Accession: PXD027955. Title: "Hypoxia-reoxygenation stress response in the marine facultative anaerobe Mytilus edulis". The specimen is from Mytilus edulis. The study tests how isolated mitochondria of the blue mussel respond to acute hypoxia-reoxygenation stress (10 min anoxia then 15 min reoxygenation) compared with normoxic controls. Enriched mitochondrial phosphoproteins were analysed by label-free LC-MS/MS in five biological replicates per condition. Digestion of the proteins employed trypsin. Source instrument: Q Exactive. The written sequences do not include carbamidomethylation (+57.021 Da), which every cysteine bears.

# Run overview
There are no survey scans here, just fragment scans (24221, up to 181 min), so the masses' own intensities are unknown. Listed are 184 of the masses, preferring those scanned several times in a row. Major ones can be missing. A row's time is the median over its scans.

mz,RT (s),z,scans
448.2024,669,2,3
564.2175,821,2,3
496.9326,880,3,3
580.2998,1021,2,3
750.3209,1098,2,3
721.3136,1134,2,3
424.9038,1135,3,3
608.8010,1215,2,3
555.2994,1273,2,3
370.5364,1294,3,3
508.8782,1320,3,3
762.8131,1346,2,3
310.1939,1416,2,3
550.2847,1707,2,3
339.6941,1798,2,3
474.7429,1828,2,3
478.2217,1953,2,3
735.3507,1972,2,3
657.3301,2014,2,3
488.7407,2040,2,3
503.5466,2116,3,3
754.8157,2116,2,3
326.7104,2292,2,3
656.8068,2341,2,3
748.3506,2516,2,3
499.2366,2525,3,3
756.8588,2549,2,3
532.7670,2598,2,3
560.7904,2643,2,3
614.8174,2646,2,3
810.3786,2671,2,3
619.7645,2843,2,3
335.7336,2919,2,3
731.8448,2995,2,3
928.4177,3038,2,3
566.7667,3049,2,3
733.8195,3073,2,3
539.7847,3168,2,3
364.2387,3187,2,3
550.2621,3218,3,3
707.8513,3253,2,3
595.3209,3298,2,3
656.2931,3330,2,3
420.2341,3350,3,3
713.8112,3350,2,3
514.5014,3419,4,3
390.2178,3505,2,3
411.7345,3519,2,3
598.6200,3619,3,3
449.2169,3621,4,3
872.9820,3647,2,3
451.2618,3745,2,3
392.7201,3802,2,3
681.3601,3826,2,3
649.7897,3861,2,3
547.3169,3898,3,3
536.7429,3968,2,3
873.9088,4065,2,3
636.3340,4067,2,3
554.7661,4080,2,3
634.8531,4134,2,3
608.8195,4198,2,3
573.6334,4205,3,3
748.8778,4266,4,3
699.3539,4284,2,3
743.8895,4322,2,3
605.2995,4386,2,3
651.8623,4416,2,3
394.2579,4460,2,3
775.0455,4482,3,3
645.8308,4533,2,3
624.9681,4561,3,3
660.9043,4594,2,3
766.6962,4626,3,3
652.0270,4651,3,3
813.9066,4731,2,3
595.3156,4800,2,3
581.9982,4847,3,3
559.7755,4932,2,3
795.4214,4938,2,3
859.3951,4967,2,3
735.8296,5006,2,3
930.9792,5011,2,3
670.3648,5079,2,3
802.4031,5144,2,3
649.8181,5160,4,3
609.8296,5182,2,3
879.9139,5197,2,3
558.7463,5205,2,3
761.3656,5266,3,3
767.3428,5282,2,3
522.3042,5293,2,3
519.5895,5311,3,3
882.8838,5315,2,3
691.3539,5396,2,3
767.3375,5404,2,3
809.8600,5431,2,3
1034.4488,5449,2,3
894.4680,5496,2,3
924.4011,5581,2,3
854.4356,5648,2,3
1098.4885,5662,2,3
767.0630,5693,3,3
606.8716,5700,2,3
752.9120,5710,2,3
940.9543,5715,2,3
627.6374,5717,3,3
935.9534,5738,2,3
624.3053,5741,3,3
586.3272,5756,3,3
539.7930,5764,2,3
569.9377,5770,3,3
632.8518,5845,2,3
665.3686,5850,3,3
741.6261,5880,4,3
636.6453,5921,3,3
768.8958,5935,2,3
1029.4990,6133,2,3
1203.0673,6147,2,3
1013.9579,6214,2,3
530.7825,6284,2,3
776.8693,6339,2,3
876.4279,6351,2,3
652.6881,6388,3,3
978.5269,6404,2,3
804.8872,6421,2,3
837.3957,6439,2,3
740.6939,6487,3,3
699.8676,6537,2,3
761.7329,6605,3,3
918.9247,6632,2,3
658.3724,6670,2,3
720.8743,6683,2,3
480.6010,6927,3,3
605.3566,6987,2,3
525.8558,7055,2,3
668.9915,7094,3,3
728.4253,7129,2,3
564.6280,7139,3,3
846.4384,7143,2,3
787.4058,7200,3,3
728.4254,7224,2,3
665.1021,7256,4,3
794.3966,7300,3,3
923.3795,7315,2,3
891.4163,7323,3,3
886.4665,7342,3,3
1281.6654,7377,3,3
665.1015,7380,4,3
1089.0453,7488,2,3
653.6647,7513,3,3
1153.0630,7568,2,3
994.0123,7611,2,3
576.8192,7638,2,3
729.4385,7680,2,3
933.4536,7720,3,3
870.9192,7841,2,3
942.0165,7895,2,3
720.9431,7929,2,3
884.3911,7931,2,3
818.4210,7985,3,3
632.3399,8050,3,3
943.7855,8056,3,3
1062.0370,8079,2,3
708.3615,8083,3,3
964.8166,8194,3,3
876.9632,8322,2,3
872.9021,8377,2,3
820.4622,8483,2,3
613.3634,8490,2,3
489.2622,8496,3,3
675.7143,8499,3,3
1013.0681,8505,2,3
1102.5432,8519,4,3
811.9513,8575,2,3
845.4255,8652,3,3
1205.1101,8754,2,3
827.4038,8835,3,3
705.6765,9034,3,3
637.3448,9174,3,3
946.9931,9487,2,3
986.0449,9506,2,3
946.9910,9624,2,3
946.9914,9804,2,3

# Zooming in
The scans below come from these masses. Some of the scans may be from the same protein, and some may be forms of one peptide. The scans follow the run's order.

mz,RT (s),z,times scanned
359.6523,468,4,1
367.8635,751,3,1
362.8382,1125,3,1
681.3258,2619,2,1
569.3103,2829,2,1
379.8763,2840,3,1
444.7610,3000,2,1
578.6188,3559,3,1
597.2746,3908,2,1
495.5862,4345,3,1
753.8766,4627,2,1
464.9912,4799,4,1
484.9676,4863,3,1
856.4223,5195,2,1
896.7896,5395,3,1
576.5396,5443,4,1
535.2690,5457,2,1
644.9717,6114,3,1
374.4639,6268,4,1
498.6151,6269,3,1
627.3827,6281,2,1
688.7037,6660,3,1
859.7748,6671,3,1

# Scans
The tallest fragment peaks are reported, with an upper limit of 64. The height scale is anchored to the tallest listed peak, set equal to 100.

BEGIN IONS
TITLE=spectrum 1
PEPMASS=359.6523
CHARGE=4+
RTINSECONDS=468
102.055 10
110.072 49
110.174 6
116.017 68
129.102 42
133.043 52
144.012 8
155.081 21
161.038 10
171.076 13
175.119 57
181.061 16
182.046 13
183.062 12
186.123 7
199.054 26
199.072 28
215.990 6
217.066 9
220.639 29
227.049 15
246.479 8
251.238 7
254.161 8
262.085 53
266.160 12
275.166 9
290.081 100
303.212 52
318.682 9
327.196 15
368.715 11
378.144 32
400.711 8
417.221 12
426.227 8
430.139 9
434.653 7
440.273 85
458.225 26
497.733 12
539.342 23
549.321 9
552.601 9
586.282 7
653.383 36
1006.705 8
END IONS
Annotation:
  175.119 y1 +R
  303.212 y2 +K
  440.273 y3 +H
  220.639 y3^2
  539.342 y4 +V
  653.383 y5 +N
  327.196 y5^2
  400.711 y6^2 +M(ox)
  458.225 y7^2 +D
  290.081 b2 +CE
  318.682 y5-NH3^2
  368.715 y6-CH4SO^2
  426.227 y7-CH4SO^2
  133.043 a1
  262.085 a2
  266.160 int HK
  102.055 imm. E
  110.072 imm. H
Top candidate: CEACDM(ox)NVHKR
Reliability: 99%
From: protein kinase C (MEDL_52738, A0A8S3U3G8)

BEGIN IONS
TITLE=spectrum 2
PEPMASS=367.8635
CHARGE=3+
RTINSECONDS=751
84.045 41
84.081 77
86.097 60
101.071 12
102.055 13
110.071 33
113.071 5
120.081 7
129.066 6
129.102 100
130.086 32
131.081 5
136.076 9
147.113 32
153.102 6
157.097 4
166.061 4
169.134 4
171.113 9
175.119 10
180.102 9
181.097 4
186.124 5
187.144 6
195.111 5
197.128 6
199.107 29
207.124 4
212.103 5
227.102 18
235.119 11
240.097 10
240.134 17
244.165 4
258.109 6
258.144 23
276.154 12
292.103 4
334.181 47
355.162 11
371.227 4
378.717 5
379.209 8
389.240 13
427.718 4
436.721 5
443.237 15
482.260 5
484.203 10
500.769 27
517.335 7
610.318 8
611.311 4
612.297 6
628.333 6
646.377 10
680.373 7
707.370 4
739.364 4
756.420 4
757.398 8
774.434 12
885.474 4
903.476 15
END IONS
Annotation:
  147.113 y1 +K
  276.154 y2 +E
  389.240 y3 +I
  517.335 y4 +K
  646.377 y5 +E
  774.434 y6 +Q
  903.476 y7 +E
  500.769 y8^2 +P
  334.181 y8^3
  199.107 b2 +TP
  129.102 y1-H2O
  130.086 y1-NH3
  258.144 y2-H2O
  371.227 y3-H2O
  756.420 y6-H2O
  378.717 y6-H2O^2
  379.209 y6-NH3^2
  885.474 y7-H2O
  443.237 y7-H2O^2
  181.097 b2-H2O
  171.113 a2
  355.162 int PEQ
  484.203 int PEQE
  612.297 int PEQEK
  84.045 imm. E-H2O
  84.081 imm. K-NH3
  86.097 imm. L/I
  101.071 imm. Q
  102.055 imm. E
Top candidate: TPEQEKIEK
Reliability: 99%
From: Eukaryotic translation initiation factor 3 subunit C (MEDL_54866, A0A8S3UG68)

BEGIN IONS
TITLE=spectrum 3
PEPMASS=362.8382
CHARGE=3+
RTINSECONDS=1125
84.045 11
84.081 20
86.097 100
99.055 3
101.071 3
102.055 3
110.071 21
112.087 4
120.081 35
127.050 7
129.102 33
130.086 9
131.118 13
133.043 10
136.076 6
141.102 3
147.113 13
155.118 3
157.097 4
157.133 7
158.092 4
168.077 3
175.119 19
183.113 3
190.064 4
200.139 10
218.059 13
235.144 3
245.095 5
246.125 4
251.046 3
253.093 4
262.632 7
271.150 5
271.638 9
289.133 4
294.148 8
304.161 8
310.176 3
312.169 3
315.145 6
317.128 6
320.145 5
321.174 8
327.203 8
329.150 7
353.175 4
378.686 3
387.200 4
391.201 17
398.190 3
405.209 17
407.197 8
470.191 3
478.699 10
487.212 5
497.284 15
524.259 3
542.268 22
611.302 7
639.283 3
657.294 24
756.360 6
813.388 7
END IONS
Annotation:
  175.119 y1 +R
  304.161 y2 +E
  405.209 y3 +T
  542.268 y4 +H
  271.638 y4^2
  657.294 y5 +D
  329.150 y5^2
  756.360 y6 +V
  378.686 y6^2
  813.388 y7 +G
  407.197 y7^2
  487.212 y8^2 +C
  158.092 y1-NH3
  387.200 y3-H2O
  524.259 y4-H2O
  262.632 y4-H2O^2
  639.283 y5-H2O
  320.145 y5-H2O^2
  398.190 y7-H2O^2
  478.699 y8-NH3^2
  246.125 a2
  129.102 int GV-CO
  157.097 int GV
  190.064 int CG-CO
  218.059 int CG
  253.093 int DH
  317.128 int CGV
  84.045 imm. E-H2O
  86.097 imm. L/I
  102.055 imm. E
  110.071 imm. H
  112.087 imm. R-NH3
  133.043 imm. C(cam)
Top candidate: LCGVDHTER
Reliability: 99%
From: protein kinase C (MEDL_52738, A0A8S3U3G8)

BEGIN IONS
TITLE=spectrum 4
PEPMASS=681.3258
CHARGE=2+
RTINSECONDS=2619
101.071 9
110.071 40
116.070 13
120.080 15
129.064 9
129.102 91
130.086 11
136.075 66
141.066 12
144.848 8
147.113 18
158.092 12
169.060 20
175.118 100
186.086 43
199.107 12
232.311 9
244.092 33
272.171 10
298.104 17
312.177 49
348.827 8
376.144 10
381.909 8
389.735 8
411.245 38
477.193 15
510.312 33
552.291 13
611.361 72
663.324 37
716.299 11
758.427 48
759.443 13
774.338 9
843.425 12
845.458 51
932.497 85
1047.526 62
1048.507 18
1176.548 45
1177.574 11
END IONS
Annotation:
  175.118 y1 +R
  312.177 y2 +H
  411.245 y3 +V
  510.312 y4 +V
  611.361 y5 +T
  758.427 y6 +F
  845.458 y7 +S
  932.497 y8 +S
  1047.526 y9 +D
  1176.548 y10 +E
  186.086 b2 +AN
  169.060 b2-NH3
  298.104 b3-NH3
  158.092 a2
  244.092 int NE
  110.071 imm. H
  120.080 imm. F
Top candidate: ANEDSSFTVVHR
Reliability: 99%
From: Nicotinic receptor-associated protein 1,Protein BONZAI 1,Protein BONZAI 2,Copine-5,Copine-8,Copine-1,Copine-2,Copine-A,Copine-4,Cop ine-9,Copine-7,Copine-6,Protein BONZAI 3,Copine-3 (MEDL_65607, A0A8S3V7M3)

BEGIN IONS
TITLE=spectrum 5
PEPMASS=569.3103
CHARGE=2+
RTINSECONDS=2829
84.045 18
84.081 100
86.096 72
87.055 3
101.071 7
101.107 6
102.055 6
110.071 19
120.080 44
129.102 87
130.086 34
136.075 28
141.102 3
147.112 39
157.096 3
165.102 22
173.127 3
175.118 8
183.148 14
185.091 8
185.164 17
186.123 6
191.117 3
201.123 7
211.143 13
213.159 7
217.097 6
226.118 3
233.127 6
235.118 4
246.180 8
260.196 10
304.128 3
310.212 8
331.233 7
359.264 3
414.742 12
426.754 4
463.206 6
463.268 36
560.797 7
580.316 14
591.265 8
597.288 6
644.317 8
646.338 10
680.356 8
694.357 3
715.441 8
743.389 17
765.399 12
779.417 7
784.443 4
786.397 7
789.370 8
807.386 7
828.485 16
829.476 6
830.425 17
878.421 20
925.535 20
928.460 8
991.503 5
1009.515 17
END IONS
Annotation:
  147.112 y1 +K
  260.196 y2 +I
  331.233 y3 +A
  1009.515 y9
  186.123 b2 +KG
  644.317 b6
  807.386 b7 +Y
  878.421 b8 +A
  991.503 b9 +I
  129.102 y1-H2O
  130.086 y1-NH3
  789.370 b7-H2O
  101.107 a1
  560.797 parent-NH3^2
  84.045 imm. E-H2O
  84.081 imm. K-NH3
  86.096 imm. L/I
  102.055 imm. E
  136.075 imm. Y
Top candidate: KGTDELYAIK
Reliability: 99%
From: protein kinase C (MEDL_52738, A0A8S3U3G8)

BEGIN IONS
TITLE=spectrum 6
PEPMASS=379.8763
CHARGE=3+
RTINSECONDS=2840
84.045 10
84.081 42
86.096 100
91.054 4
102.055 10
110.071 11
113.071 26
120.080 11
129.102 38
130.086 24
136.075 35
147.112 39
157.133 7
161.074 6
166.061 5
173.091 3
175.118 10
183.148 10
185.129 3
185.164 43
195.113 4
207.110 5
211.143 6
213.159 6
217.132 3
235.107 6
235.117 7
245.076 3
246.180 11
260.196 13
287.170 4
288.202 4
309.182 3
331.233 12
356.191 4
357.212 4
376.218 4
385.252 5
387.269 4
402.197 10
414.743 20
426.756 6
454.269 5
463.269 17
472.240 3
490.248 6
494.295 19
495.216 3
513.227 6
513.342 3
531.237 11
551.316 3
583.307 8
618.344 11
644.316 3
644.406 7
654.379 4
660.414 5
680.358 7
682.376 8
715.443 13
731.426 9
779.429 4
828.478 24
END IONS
The same neutral mass as scan 5, in a different charge state and at about the same time. The peaks in common include that scan's b6, y1, y2 and y3.
Annotation:
  147.112 y1 +K
  260.196 y2 +I
  331.233 y3 +A
  494.295 y4 +Y
  287.170 b3 +KGT
  402.197 b4 +D
  531.237 b5 +E
  644.316 b6 +L
  129.102 y1-H2O
  130.086 y1-NH3
  513.227 b5-H2O
  84.045 imm. E-H2O
  84.081 imm. K-NH3
  86.096 imm. L/I
  102.055 imm. E
  136.075 imm. Y
Top candidate: KGTDELYAIK
Reliability: 99%
From: protein kinase C (MEDL_52738, A0A8S3U3G8)

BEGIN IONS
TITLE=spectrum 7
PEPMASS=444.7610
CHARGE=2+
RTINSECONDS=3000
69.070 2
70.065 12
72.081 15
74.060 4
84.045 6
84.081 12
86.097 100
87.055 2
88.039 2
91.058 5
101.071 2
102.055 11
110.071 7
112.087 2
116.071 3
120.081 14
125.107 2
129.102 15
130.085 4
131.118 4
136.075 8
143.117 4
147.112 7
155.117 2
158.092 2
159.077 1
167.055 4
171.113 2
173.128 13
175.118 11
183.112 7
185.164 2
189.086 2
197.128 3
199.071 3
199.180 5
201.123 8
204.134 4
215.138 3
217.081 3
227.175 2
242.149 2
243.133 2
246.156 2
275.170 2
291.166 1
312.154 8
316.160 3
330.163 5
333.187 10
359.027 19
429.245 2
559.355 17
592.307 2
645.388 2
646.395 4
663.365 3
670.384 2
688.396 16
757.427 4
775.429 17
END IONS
Annotation:
  175.118 y1 +R
  246.156 y2 +A
  333.187 y3 +S
  559.355 y5 +II
  688.396 y6 +E
  775.429 y7 +S
  201.123 b2 +LS
  330.163 b3 +E
  158.092 y1-NH3
  316.160 y3-NH3
  429.245 y4-NH3
  670.384 y6-H2O
  183.112 b2-H2O
  312.154 b3-H2O
  173.128 a2
  159.077 int SA
  189.086 int SE-CO
  199.071 int SE-H2O
  199.180 int II-CO
  215.138 int EI-CO
  217.081 int SE
  227.175 int II
  243.133 int EI
  84.045 imm. E-H2O
  86.097 imm. L/I
  102.055 imm. E
  112.087 imm. R-NH3
Top candidate: LSEIISAR
Reliability: 99%
From: Eukaryotic translation initiation factor 3 subunit C (MEDL_54866, A0A8S3UG68)

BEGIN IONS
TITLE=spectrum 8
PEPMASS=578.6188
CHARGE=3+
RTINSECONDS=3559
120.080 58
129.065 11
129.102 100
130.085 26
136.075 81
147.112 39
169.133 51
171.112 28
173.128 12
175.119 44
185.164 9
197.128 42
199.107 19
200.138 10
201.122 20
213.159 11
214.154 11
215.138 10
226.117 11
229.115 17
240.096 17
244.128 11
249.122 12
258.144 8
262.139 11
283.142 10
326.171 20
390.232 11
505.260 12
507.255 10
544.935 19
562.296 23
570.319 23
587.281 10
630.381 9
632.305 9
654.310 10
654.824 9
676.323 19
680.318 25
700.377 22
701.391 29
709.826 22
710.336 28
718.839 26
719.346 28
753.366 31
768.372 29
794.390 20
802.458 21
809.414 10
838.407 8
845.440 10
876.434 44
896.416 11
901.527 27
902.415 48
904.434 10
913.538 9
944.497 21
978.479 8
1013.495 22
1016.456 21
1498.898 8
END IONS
Annotation:
  147.112 y1 +K
  262.139 y2 +D
  390.232 y3 +K
  505.260 y4 +D
  876.434 y8
  1013.495 y9 +H
  507.255 y9^2
  654.310 y11^2 +FF
  718.839 y12^2 +E
  768.372 y13^2 +V
  544.935 y14^3 +P
  199.107 b2 +TP
  129.102 y1-H2O
  130.085 y1-NH3
  244.128 y2-H2O
  709.826 y12-H2O^2
  710.336 y12-NH3^2
  171.112 a2
  326.171 int PVE
  120.080 imm. F
  719.346 y12^2 iso1
Top candidate: TPVEFFHGTNVDKDK
Reliability: 99%
From: Uncharacterized protein (MEDL_28422, A0A8S3SC85)

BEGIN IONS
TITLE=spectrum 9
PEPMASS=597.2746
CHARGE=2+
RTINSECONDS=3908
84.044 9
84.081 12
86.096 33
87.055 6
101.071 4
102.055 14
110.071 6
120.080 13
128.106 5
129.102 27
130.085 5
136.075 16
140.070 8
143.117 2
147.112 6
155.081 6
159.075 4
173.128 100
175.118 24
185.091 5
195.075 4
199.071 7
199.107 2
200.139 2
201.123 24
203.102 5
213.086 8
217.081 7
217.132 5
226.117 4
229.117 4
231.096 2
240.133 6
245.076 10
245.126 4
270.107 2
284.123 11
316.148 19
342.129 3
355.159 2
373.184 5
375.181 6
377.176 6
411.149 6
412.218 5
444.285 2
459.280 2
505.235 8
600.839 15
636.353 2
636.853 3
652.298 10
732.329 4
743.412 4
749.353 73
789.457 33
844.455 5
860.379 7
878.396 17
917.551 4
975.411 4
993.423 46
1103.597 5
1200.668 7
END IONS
Annotation:
  175.118 y1 +R
  377.176 y3 +SD
  505.235 y4 +Q
  652.298 y5 +F
  749.353 y6 +P
  375.181 y6^2
  878.396 y7 +E
  993.423 y8 +D
  201.123 b2 +SI
  316.148 b3 +D
  732.329 y6-NH3
  860.379 y7-H2O
  975.411 y8-H2O
  173.128 a2
  217.081 int DE-CO
  217.132 int PF-CO
  229.117 int ID
  245.076 int DE
  245.126 int PF
  342.129 int DEP
  373.184 int PFQ
  84.044 imm. E-H2O
  86.096 imm. L/I
  101.071 imm. Q
  102.055 imm. E
  120.080 imm. F
Top candidate: SIDEPFQSDR
Reliability: 99%
From: Uncharacterized protein (MEDL_28422, A0A8S3SC85)

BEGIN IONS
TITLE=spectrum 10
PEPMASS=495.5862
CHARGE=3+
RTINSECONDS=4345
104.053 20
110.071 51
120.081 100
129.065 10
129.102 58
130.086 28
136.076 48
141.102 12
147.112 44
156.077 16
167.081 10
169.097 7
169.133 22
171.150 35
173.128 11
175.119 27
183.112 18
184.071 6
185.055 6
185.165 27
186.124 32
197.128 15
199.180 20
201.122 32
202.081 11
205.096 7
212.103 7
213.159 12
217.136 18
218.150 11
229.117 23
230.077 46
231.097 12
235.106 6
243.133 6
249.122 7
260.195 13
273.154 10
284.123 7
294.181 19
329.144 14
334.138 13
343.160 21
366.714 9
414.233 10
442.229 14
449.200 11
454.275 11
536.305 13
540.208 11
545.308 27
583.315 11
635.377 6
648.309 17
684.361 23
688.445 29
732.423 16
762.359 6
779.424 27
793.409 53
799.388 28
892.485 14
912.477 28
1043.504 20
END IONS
Annotation:
  147.112 y1 +K
  260.195 y2 +I
  454.275 y4 +GH
  583.315 y5 +E
  684.361 y6 +T
  799.388 y7 +D
  912.477 y8 +L
  1043.504 y9 +M
  229.117 b2 +LD
  343.160 b3 +N
  442.229 b4 +V
  129.102 y1-H2O
  130.086 y1-NH3
  201.122 a2
  414.233 a4
  329.144 int DNV
  104.053 imm. M
  110.071 imm. H
Top candidate: LDNVMLDTEGHIK
Reliability: 99%
From: protein kinase C (MEDL_52738, A0A8S3U3G8)

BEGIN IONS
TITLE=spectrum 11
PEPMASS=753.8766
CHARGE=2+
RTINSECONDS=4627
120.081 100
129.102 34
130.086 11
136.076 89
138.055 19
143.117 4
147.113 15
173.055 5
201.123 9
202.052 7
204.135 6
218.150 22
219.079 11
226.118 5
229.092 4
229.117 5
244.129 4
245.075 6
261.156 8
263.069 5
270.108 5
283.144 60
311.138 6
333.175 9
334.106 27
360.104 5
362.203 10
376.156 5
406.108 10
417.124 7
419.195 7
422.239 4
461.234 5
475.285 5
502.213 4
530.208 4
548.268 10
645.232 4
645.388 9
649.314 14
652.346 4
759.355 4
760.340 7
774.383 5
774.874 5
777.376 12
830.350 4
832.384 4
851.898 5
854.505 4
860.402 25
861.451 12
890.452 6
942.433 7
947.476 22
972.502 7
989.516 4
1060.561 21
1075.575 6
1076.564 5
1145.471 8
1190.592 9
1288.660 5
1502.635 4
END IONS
Annotation:
  147.113 y1 +K
  204.135 y2 +G
  261.156 y3 +G
  362.203 y4 +T
  475.285 y5 +L
  645.388 y7 +GL
  861.451 y9 +SE
  989.516 y10 +Q
  1060.561 y11 +A
  1288.660 y13 +DI
  219.079 b2 +AM(ox)
  334.106 b3 +D
  129.102 y1-H2O
  130.086 y1-NH3
  244.129 y3-NH3
  422.239 y9-H2O^2
  972.502 y10-NH3
  270.108 b3-CH4SO
Top candidate: AM(ox)DIAQSEGLLTGGK
Reliability: 99%
From: DNAJC25 (MEDL_3925, A0A8S3PXL5)

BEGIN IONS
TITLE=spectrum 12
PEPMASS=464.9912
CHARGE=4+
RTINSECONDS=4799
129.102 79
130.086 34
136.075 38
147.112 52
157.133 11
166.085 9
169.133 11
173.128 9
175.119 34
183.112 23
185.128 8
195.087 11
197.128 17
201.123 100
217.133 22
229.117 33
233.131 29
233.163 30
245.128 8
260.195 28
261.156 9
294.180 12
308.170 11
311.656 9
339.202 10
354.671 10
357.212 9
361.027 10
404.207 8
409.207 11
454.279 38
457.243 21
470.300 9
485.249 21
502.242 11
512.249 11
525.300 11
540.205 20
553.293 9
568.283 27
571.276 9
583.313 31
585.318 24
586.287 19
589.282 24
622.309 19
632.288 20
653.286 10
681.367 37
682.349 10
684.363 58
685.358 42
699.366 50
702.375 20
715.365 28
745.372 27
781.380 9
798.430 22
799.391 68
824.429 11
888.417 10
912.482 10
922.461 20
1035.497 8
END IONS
Against scan 10, the neutral mass is about 372.20 Da heavier. The peaks in common include scan 10's y1, y2, y4, y5, y6, y7 and y8.
Annotation:
  147.112 y1 +K
  260.195 y2 +I
  454.279 y4 +GH
  583.313 y5 +E
  684.363 y6 +T
  799.391 y7 +D
  912.482 y8 +L
  229.117 b2 +DL
  357.212 b3 +K
  470.300 b4 +L
  585.318 b5 +D
  699.366 b6 +N
  798.430 b7 +V
  129.102 y1-H2O
  130.086 y1-NH3
  781.380 y7-H2O
  571.276 y10-NH3^2
  339.202 b3-H2O
  201.123 a2
  195.087 int GH
  308.170 int GHI
Top candidate: DLKLDNVM(ox)LDTEGHIK
Reliability: 99%
From: protein kinase C (MEDL_52738, A0A8S3U3G8)

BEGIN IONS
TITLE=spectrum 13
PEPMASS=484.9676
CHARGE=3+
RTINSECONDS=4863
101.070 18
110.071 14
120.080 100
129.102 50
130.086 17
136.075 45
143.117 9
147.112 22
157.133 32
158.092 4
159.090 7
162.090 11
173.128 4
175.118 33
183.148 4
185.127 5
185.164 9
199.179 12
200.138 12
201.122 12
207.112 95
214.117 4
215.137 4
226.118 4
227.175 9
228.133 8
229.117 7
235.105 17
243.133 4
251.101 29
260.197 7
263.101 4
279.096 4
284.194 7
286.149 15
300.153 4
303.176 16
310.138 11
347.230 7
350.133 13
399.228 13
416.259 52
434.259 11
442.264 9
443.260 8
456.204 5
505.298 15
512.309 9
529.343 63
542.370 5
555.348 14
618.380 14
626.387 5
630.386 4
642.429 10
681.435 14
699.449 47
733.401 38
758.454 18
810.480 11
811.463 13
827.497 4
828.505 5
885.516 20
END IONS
Annotation:
  175.118 y1 +R
  303.176 y2 +Q
  416.259 y3 +L
  529.343 y4 +L
  642.429 y5 +L
  699.449 y6 +G
  200.138 b2 +AK
  442.264 b4 +EL
  555.348 b5 +L
  626.387 b6 +A
  811.463 b8 +QG
  158.092 y1-NH3
  286.149 y2-NH3
  810.480 y7-NH3
  618.380 y11-H2O^2
  284.194 int GLL
  101.070 imm. Q
Top candidate: AKELLAQGLLLQR
Reliability: 99%
From: Eukaryotic translation initiation factor 3 subunit C (MEDL_54866, A0A8S3UG68)

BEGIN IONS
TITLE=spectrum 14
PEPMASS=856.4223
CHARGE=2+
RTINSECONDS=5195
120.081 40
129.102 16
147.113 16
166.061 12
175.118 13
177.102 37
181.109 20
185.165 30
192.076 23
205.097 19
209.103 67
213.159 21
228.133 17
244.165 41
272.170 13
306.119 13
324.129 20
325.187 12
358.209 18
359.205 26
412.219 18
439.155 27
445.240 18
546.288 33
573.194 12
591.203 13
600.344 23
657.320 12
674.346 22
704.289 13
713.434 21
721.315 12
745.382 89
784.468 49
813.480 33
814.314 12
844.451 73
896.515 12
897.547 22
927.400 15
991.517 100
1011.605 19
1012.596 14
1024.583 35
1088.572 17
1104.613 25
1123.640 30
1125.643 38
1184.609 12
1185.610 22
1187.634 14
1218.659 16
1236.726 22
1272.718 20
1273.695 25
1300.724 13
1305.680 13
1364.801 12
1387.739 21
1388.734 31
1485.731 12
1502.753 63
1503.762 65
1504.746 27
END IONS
Annotation:
  147.113 y1 +K
  244.165 y2 +P
  358.209 y3 +N
  445.240 y4 +S
  546.288 y5 +T
  674.346 y6 +Q
  745.382 y7 +A
  844.451 y8 +V
  991.517 y9 +F
  1104.613 y10 +L
  1305.680 y12 +SN
  205.097 b2 +GF
  721.315 b7
  129.102 y1-H2O
  657.320 y6-NH3
  591.203 b6-NH3
  704.289 b7-NH3
  177.102 a2
  120.081 imm. F
Top candidate: GFSDSNLFVAQTSNPK
Reliability: 99%
From: Uncharacterized protein (MEDL_28422, A0A8S3SC85)

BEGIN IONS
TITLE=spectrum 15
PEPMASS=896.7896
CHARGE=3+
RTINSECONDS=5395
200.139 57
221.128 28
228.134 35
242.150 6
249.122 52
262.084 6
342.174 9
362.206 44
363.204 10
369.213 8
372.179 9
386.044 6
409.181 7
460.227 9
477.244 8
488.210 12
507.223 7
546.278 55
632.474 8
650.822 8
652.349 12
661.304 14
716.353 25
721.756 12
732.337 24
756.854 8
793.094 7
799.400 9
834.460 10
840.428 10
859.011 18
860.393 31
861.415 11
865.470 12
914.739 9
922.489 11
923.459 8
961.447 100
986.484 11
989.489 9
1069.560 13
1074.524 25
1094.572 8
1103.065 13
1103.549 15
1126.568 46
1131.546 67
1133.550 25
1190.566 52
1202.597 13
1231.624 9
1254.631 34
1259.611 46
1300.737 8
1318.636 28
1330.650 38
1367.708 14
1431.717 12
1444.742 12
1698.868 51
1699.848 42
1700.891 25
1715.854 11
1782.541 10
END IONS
Annotation:
  546.278 y4
  661.304 y5 +D
  732.337 y6 +A
  860.393 y7 +Q
  961.447 y8 +T
  1074.524 y9 +I
  1131.546 y10 +G
  1202.597 y11 +A
  1259.611 y12 +G
  1330.650 y13 +A
  1698.868 y17
  228.134 b2 +NL
  342.174 b4 +GG
  861.415 b8
  989.489 b9 +K
  488.210 b5-NH3
  200.139 a2
  242.150 int LAG
  369.213 int PSAL
Top candidate: NLGGYLDQKPSALAGAGITQADSHFR at M+1
Reliability: 99%
From: Uncharacterized protein (MEDL_28422, A0A8S3SC85)

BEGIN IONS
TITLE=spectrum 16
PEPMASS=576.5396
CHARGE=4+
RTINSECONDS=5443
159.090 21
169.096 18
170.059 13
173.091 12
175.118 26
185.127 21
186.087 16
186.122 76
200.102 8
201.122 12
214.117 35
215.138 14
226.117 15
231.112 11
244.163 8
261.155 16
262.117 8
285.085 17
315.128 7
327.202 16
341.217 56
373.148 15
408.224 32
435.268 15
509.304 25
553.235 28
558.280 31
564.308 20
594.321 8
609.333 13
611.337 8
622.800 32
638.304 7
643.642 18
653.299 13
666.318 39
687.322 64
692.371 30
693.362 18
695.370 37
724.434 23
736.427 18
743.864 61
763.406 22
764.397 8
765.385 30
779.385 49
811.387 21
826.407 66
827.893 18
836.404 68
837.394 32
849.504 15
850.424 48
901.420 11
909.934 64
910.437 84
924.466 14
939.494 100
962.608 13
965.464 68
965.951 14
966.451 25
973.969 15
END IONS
Annotation:
  175.118 y1 +R
  435.268 y3 +FL
  564.308 y4 +E
  558.280 y8^2
  622.800 y9^2 +E
  687.322 y10^2 +E
  743.864 y11^2 +L
  779.385 y12^2 +A
  836.404 y13^2 +N
  909.934 y14^2 +F
  973.969 y15^2 +Q
  185.127 b2 +LA
  827.893 y13-NH3^2
  901.420 y14-NH3^2
  965.464 y15-NH3^2
  910.437 y14^2 iso1
Top candidate: LATAQFNALEEHEREEFLR
Reliability: 99%
From: DNAJC25 (MEDL_3925, A0A8S3PXL5)

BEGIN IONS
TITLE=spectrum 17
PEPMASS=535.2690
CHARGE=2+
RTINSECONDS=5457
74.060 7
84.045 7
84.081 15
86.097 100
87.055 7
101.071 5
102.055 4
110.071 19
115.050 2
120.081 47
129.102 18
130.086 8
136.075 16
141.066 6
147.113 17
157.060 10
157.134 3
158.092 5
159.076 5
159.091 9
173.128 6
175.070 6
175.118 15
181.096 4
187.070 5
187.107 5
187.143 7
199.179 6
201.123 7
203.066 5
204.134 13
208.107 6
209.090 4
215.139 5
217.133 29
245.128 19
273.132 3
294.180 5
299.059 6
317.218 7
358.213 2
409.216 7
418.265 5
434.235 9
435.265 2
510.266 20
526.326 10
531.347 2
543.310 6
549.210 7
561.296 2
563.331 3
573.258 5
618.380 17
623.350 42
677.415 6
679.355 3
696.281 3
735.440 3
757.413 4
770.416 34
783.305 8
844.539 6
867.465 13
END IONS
Annotation:
  175.118 y1 +R
  409.216 y3 +FS
  510.266 y4 +T
  623.350 y5 +L
  770.416 y6 +F
  867.465 y7 +P
  434.235 y7^2
  203.066 b2 +SD
  158.092 y1-NH3
  245.128 y2-NH3
  175.070 a2
  187.143 int LT-CO
  215.139 int LT
  358.213 int PFL
  74.060 imm. T
  86.097 imm. L/I
  120.081 imm. F
Top candidate: SDPFLTFSR
Reliability: 99%
From: Nicotinic receptor-associated protein 1,Protein BONZAI 1,Protein BONZAI 2,Copine-5,Copine-8,Copine-1,Copine-2,Copine-A,Copine-4,Cop ine-9,Copine-7,Copine-6,Protein BONZAI 3,Copine-3 (MEDL_65607, A0A8S3V7M3)

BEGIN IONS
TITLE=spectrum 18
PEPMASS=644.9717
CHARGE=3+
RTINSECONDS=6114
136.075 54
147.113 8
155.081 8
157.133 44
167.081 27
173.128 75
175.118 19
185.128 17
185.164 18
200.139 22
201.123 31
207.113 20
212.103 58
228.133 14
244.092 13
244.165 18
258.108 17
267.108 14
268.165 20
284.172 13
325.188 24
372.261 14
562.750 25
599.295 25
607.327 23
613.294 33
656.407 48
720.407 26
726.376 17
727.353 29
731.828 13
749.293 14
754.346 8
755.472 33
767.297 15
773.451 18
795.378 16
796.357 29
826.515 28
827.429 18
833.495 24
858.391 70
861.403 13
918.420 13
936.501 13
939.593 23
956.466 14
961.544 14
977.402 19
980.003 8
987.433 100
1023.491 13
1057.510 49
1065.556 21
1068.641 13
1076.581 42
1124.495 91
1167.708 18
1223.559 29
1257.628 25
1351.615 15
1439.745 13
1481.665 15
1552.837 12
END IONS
Annotation:
  175.118 y1 +R
  599.295 y4 +NYF
  727.353 y5 +Q
  858.391 y6 +M
  987.433 y7 +E
  1124.495 y8 +H
  562.750 y8^2
  1223.559 y9 +V
  1351.615 y10 +Q
  861.403 y13^2 +LQE
  918.420 y14^2 +N
  212.103 b2 +PN
  325.188 b3 +L
  731.828 y11-H2O^2
  796.357 y12-NH3^2
  1057.510 b9-H2O
  200.139 int NL-CO
  228.133 int NL
  258.108 int QE
  267.108 int HE
  136.075 imm. Y
Top candidate: PNLQEQVHEMQNYFR
Reliability: 99%
From: Uncharacterized protein (MEDL_28422, A0A8S3SC85)

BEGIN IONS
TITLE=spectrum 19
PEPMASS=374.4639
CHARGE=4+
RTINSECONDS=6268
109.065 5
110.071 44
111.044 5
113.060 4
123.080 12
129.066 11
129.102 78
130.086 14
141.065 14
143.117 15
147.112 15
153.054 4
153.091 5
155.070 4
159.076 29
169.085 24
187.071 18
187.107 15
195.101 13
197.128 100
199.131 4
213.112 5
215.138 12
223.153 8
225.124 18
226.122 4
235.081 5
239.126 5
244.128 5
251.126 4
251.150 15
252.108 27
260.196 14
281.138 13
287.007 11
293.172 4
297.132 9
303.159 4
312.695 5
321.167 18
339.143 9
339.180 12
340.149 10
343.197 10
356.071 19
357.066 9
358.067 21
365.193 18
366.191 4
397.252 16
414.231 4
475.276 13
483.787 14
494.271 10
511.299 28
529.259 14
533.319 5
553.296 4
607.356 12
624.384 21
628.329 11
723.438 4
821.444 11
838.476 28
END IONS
Annotation:
  147.112 y1 +K
  260.196 y2 +L
  397.252 y3 +H
  199.131 y3^2
  511.299 y4 +N
  624.384 y5 +L
  312.695 y5^2
  723.438 y6 +V
  838.476 y7 +D
  483.787 y8^2 +K
  533.319 y9^2 +V
  129.102 y1-H2O
  130.086 y1-NH3
  494.271 y4-NH3
  607.356 y5-NH3
  821.444 y7-NH3
  475.276 y8-NH3^2
  225.124 b2-H2O
  340.149 b3-H2O
  215.138 a2
  343.197 int VKD
  365.193 int LNH
  414.231 int DAVK
  110.071 imm. H
Top candidate: ELDAVKDVLNHLK at M+1
Reliability: 99%
From: Uncharacterized protein (MEDL_28422, A0A8S3SC85)

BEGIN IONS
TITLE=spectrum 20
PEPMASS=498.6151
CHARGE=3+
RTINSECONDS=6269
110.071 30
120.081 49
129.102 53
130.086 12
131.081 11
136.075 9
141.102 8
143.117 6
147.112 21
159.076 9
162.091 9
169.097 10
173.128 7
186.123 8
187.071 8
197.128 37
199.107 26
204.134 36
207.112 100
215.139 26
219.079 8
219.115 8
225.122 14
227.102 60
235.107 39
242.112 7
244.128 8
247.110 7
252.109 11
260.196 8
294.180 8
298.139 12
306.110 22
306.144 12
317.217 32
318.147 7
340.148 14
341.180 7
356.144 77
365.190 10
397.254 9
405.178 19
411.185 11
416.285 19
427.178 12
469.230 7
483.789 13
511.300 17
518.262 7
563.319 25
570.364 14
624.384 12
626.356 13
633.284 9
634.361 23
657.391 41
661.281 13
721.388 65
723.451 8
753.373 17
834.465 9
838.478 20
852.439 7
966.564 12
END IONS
Annotation:
  147.112 y1 +K
  260.196 y2 +L
  397.254 y3 +H
  511.300 y4 +N
  624.384 y5 +L
  723.451 y6 +V
  838.478 y7 +D
  966.564 y8 +K
  483.789 y8^2
  626.356 y11^2 +DAV
  129.102 y1-H2O
  130.086 y1-NH3
  225.122 b2-H2O
  340.148 b3-H2O
  411.185 b4-H2O
  753.373 b7-H2O
  852.439 b8-H2O
  215.139 a2
  365.190 int LNH
  110.071 imm. H
Top candidate: ELDAVKDVLNHLK
Reliability: 99%
From: Uncharacterized protein (MEDL_28422, A0A8S3SC85)
Probable second peptide in the scan: SFAPEEISAM(ox)VLGK/3 at m/z 498.92, with y2 204.134, b2 235.107, b3 306.144, y3 317.217, y4 416.285, y5 563.319, y6 634.361, b6 661.281, y7 721.388

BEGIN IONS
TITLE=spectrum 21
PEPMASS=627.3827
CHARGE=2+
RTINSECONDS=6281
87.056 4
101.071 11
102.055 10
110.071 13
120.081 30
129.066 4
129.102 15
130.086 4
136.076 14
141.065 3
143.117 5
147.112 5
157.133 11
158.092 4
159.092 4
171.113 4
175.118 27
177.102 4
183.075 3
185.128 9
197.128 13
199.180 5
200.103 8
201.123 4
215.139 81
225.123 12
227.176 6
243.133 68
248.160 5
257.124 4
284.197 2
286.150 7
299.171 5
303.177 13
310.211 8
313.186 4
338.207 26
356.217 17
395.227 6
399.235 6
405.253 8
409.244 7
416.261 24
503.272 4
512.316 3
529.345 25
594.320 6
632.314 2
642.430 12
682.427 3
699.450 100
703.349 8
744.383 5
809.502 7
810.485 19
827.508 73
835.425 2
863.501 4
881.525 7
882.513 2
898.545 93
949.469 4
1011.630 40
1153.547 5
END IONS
Relative to scan 13, this peptide measures about 199.13 Da lighter. Recurring here: that scan's y1, y2, y3, y4, y5 and y6. Shifted by that mass: that scan's b4 to 243.133 (b2 here), b5 to 356.217 (b3 here).
Annotation:
  175.118 y1 +R
  303.177 y2 +Q
  416.261 y3 +L
  529.345 y4 +L
  642.430 y5 +L
  699.450 y6 +G
  827.508 y7 +Q
  898.545 y8 +A
  1011.630 y9 +L
  243.133 b2 +EL
  356.217 b3 +L
  158.092 y1-NH3
  286.150 y2-NH3
  399.235 y3-NH3
  512.316 y4-NH3
  682.427 y6-NH3
  810.485 y7-NH3
  881.525 y8-NH3
  225.123 b2-H2O
  338.207 b3-H2O
  409.244 b4-H2O
  594.320 b6-H2O
  102.055 a1
  215.139 a2
  143.117 int GL-CO
  157.133 int LA-CO
  171.113 int GL
  185.128 int LA
  199.180 int LL-CO
  200.103 int AQ
  227.176 int LL
  257.124 int AQG
  284.197 int GLL
  299.171 int QGL
  313.186 int LAQ
  101.071 imm. Q
Top candidate: ELLAQGLLLQR
Reliability: 99%
From: Eukaryotic translation initiation factor 3 subunit C (MEDL_54866, A0A8S3UG68)

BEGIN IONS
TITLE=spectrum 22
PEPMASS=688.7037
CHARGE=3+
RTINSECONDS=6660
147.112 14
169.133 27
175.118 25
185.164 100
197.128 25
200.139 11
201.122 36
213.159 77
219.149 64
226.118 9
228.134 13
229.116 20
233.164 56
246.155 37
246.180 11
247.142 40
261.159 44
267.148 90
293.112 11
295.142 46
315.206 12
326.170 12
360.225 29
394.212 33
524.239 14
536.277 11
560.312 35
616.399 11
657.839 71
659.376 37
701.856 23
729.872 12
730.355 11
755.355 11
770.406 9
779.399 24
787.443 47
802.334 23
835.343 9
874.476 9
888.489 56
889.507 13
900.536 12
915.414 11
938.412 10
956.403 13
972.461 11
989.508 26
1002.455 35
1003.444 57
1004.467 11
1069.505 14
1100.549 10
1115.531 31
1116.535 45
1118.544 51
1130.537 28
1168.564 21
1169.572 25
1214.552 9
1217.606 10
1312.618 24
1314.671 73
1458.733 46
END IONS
Annotation:
  147.112 y1 +K
  246.180 y2 +V
  616.399 y5 +KEL
  874.476 y7 +EE
  989.508 y8 +D
  1118.544 y9 +E
  1314.671 y11 +PV
  657.839 y11^2
  1458.733 y13 +GS
  729.872 y13^2
  779.399 y14^2 +V
  213.159 b2 +IV
  360.225 b3 +F
  1100.549 y9-H2O
  185.164 a2
  326.170 int PVE
  394.212 int VFF
Top candidate: IVFFVGSPVEDEEKELVK
Reliability: 99%
From: 26S proteasome non-ATPase regulatory subunit 4 (MEDL_1486, A0A8S3PRF0)

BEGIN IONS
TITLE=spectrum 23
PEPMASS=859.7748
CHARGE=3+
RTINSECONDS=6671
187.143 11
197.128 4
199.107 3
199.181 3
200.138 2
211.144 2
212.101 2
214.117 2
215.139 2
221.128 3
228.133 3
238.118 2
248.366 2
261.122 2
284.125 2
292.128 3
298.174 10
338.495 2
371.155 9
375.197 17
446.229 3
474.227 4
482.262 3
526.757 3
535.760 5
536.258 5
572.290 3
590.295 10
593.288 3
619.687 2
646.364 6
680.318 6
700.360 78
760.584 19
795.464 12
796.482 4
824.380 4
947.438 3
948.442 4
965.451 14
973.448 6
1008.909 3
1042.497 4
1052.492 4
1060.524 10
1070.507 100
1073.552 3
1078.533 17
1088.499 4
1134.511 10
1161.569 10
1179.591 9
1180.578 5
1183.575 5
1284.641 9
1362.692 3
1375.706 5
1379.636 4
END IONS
Annotation:
  375.197 y3 +AER
  700.360 y6 +PLD
  973.448 y9 +GTD
  1070.507 y10 +P
  535.760 y10^2
  1183.575 y11 +L
  1284.641 y12 +T
  593.288 b5
  680.318 b6 +S
  965.451 b9 +PST
  1078.533 b10 +I
  1179.591 b11 +T
  590.295 b11^2
  1052.492 y10-H2O
  526.757 y10-H2O^2
  947.438 b9-H2O
  948.442 b9-NH3
  474.227 b9-H2O^2
  1060.524 b10-H2O
  1161.569 b11-H2O
  1375.706 b13-H2O
  187.143 int TI-CO
  197.128 int TI-H2O
  211.144 int LP
  215.139 int TI
  371.155 int PGTD
  536.258 y10^2 iso1
Top candidate: KYDVSSPSTITITLPGTDPLDAER at M+1
Reliability: 90%
From: Transmembrane protein 115 (MEDL_11349, A0A8S3QI62)

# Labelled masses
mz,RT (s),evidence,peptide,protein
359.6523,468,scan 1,CEACDM(ox)NVHKR,protein kinase C (A0A8S3U3G8)
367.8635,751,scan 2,TPEQEKIEK,Eukaryotic translation initiation factor 3 subunit C (A0A8S3UG68)
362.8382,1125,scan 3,LCGVDHTER,protein kinase C (A0A8S3U3G8)
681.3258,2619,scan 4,ANEDSSFTVVHR,"Nicotinic receptor-associated protein 1,Protein BONZAI 1,Protein BONZAI 2,Copine-5,Copine-8,Copine-1,Copine-2,Copine-A,Copine-4,Cop ine-9,Copine-7,Copine-6,Protein BONZAI 3,Copine-3 (A0A8S3V7M3)"
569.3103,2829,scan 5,KGTDELYAIK,protein kinase C (A0A8S3U3G8)
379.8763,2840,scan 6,KGTDELYAIK,protein kinase C (A0A8S3U3G8)
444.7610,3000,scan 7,LSEIISAR,Eukaryotic translation initiation factor 3 subunit C (A0A8S3UG68)
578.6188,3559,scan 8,TPVEFFHGTNVDKDK,Uncharacterized protein (A0A8S3SC85)
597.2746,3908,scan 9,SIDEPFQSDR,Uncharacterized protein (A0A8S3SC85)
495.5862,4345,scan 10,LDNVMLDTEGHIK,protein kinase C (A0A8S3U3G8)
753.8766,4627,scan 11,AM(ox)DIAQSEGLLTGGK,DNAJC25 (A0A8S3PXL5)
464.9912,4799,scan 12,DLKLDNVM(ox)LDTEGHIK,protein kinase C (A0A8S3U3G8)
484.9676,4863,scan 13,AKELLAQGLLLQR,Eukaryotic translation initiation factor 3 subunit C (A0A8S3UG68)
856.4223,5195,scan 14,GFSDSNLFVAQTSNPK,Uncharacterized protein (A0A8S3SC85)
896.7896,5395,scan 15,NLGGYLDQKPSALAGAGITQADSHFR at M+1,Uncharacterized protein (A0A8S3SC85)
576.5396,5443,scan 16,LATAQFNALEEHEREEFLR,DNAJC25 (A0A8S3PXL5)
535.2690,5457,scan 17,SDPFLTFSR,"Nicotinic receptor-associated protein 1,Protein BONZAI 1,Protein BONZAI 2,Copine-5,Copine-8,Copine-1,Copine-2,Copine-A,Copine-4,Cop ine-9,Copine-7,Copine-6,Protein BONZAI 3,Copine-3 (A0A8S3V7M3)"
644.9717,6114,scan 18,PNLQEQVHEMQNYFR,Uncharacterized protein (A0A8S3SC85)
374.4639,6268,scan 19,ELDAVKDVLNHLK at M+1,Uncharacterized protein (A0A8S3SC85)
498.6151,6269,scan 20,ELDAVKDVLNHLK,Uncharacterized protein (A0A8S3SC85)
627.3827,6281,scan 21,ELLAQGLLLQR,Eukaryotic translation initiation factor 3 subunit C (A0A8S3UG68)
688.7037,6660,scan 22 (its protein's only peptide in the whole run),IVFFVGSPVEDEEKELVK,26S proteasome non-ATPase regulatory subunit 4 (A0A8S3PRF0) (rests on one peptide)
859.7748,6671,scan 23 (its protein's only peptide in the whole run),KYDVSSPSTITITLPGTDPLDAER at M+1,Transmembrane protein 115 (A0A8S3QI62) (rests on one peptide)

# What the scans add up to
- Scans 1, 3, 5, 6, 10 and 12: 5 peptides of protein kinase C (MEDL_52738, A0A8S3U3G8). These scans cover residues 47-57, 65-73, 270-279 and 409-424 of its 607 residues.
- Scans 2, 7, 13 and 21: 4 peptides of Eukaryotic translation initiation factor 3 subunit C (MEDL_54866, A0A8S3UG68). These scans cover residues 288-295, 601-613 and 618-626 of its 914 residues.
- Scans 4 and 17: 2 peptides of Nicotinic receptor-associated protein 1,Protein BONZAI 1,Protein BONZAI 2,Copine-5,Copine-8,Copine-1,Copine-2,Copine-A,Copine-4,Cop ine-9,Copine-7,Copine-6,Protein BONZAI 3,Copine-3 (MEDL_65607, A0A8S3V7M3). These scans cover residues 168-188 of its 562 residues.
- Scans 8, 9, 14, 15, 18, 19 and 20: 6 peptides of Uncharacterized protein (MEDL_28422, A0A8S3SC85). These scans cover residues 51-65, 98-107, 295-310, 400-414 and 471-509 of its 589 residues.
- Scans 11 and 16: 2 peptides of DNAJC25 (MEDL_3925, A0A8S3PXL5). These scans cover residues 162-176 and 226-244 of its 294 residues.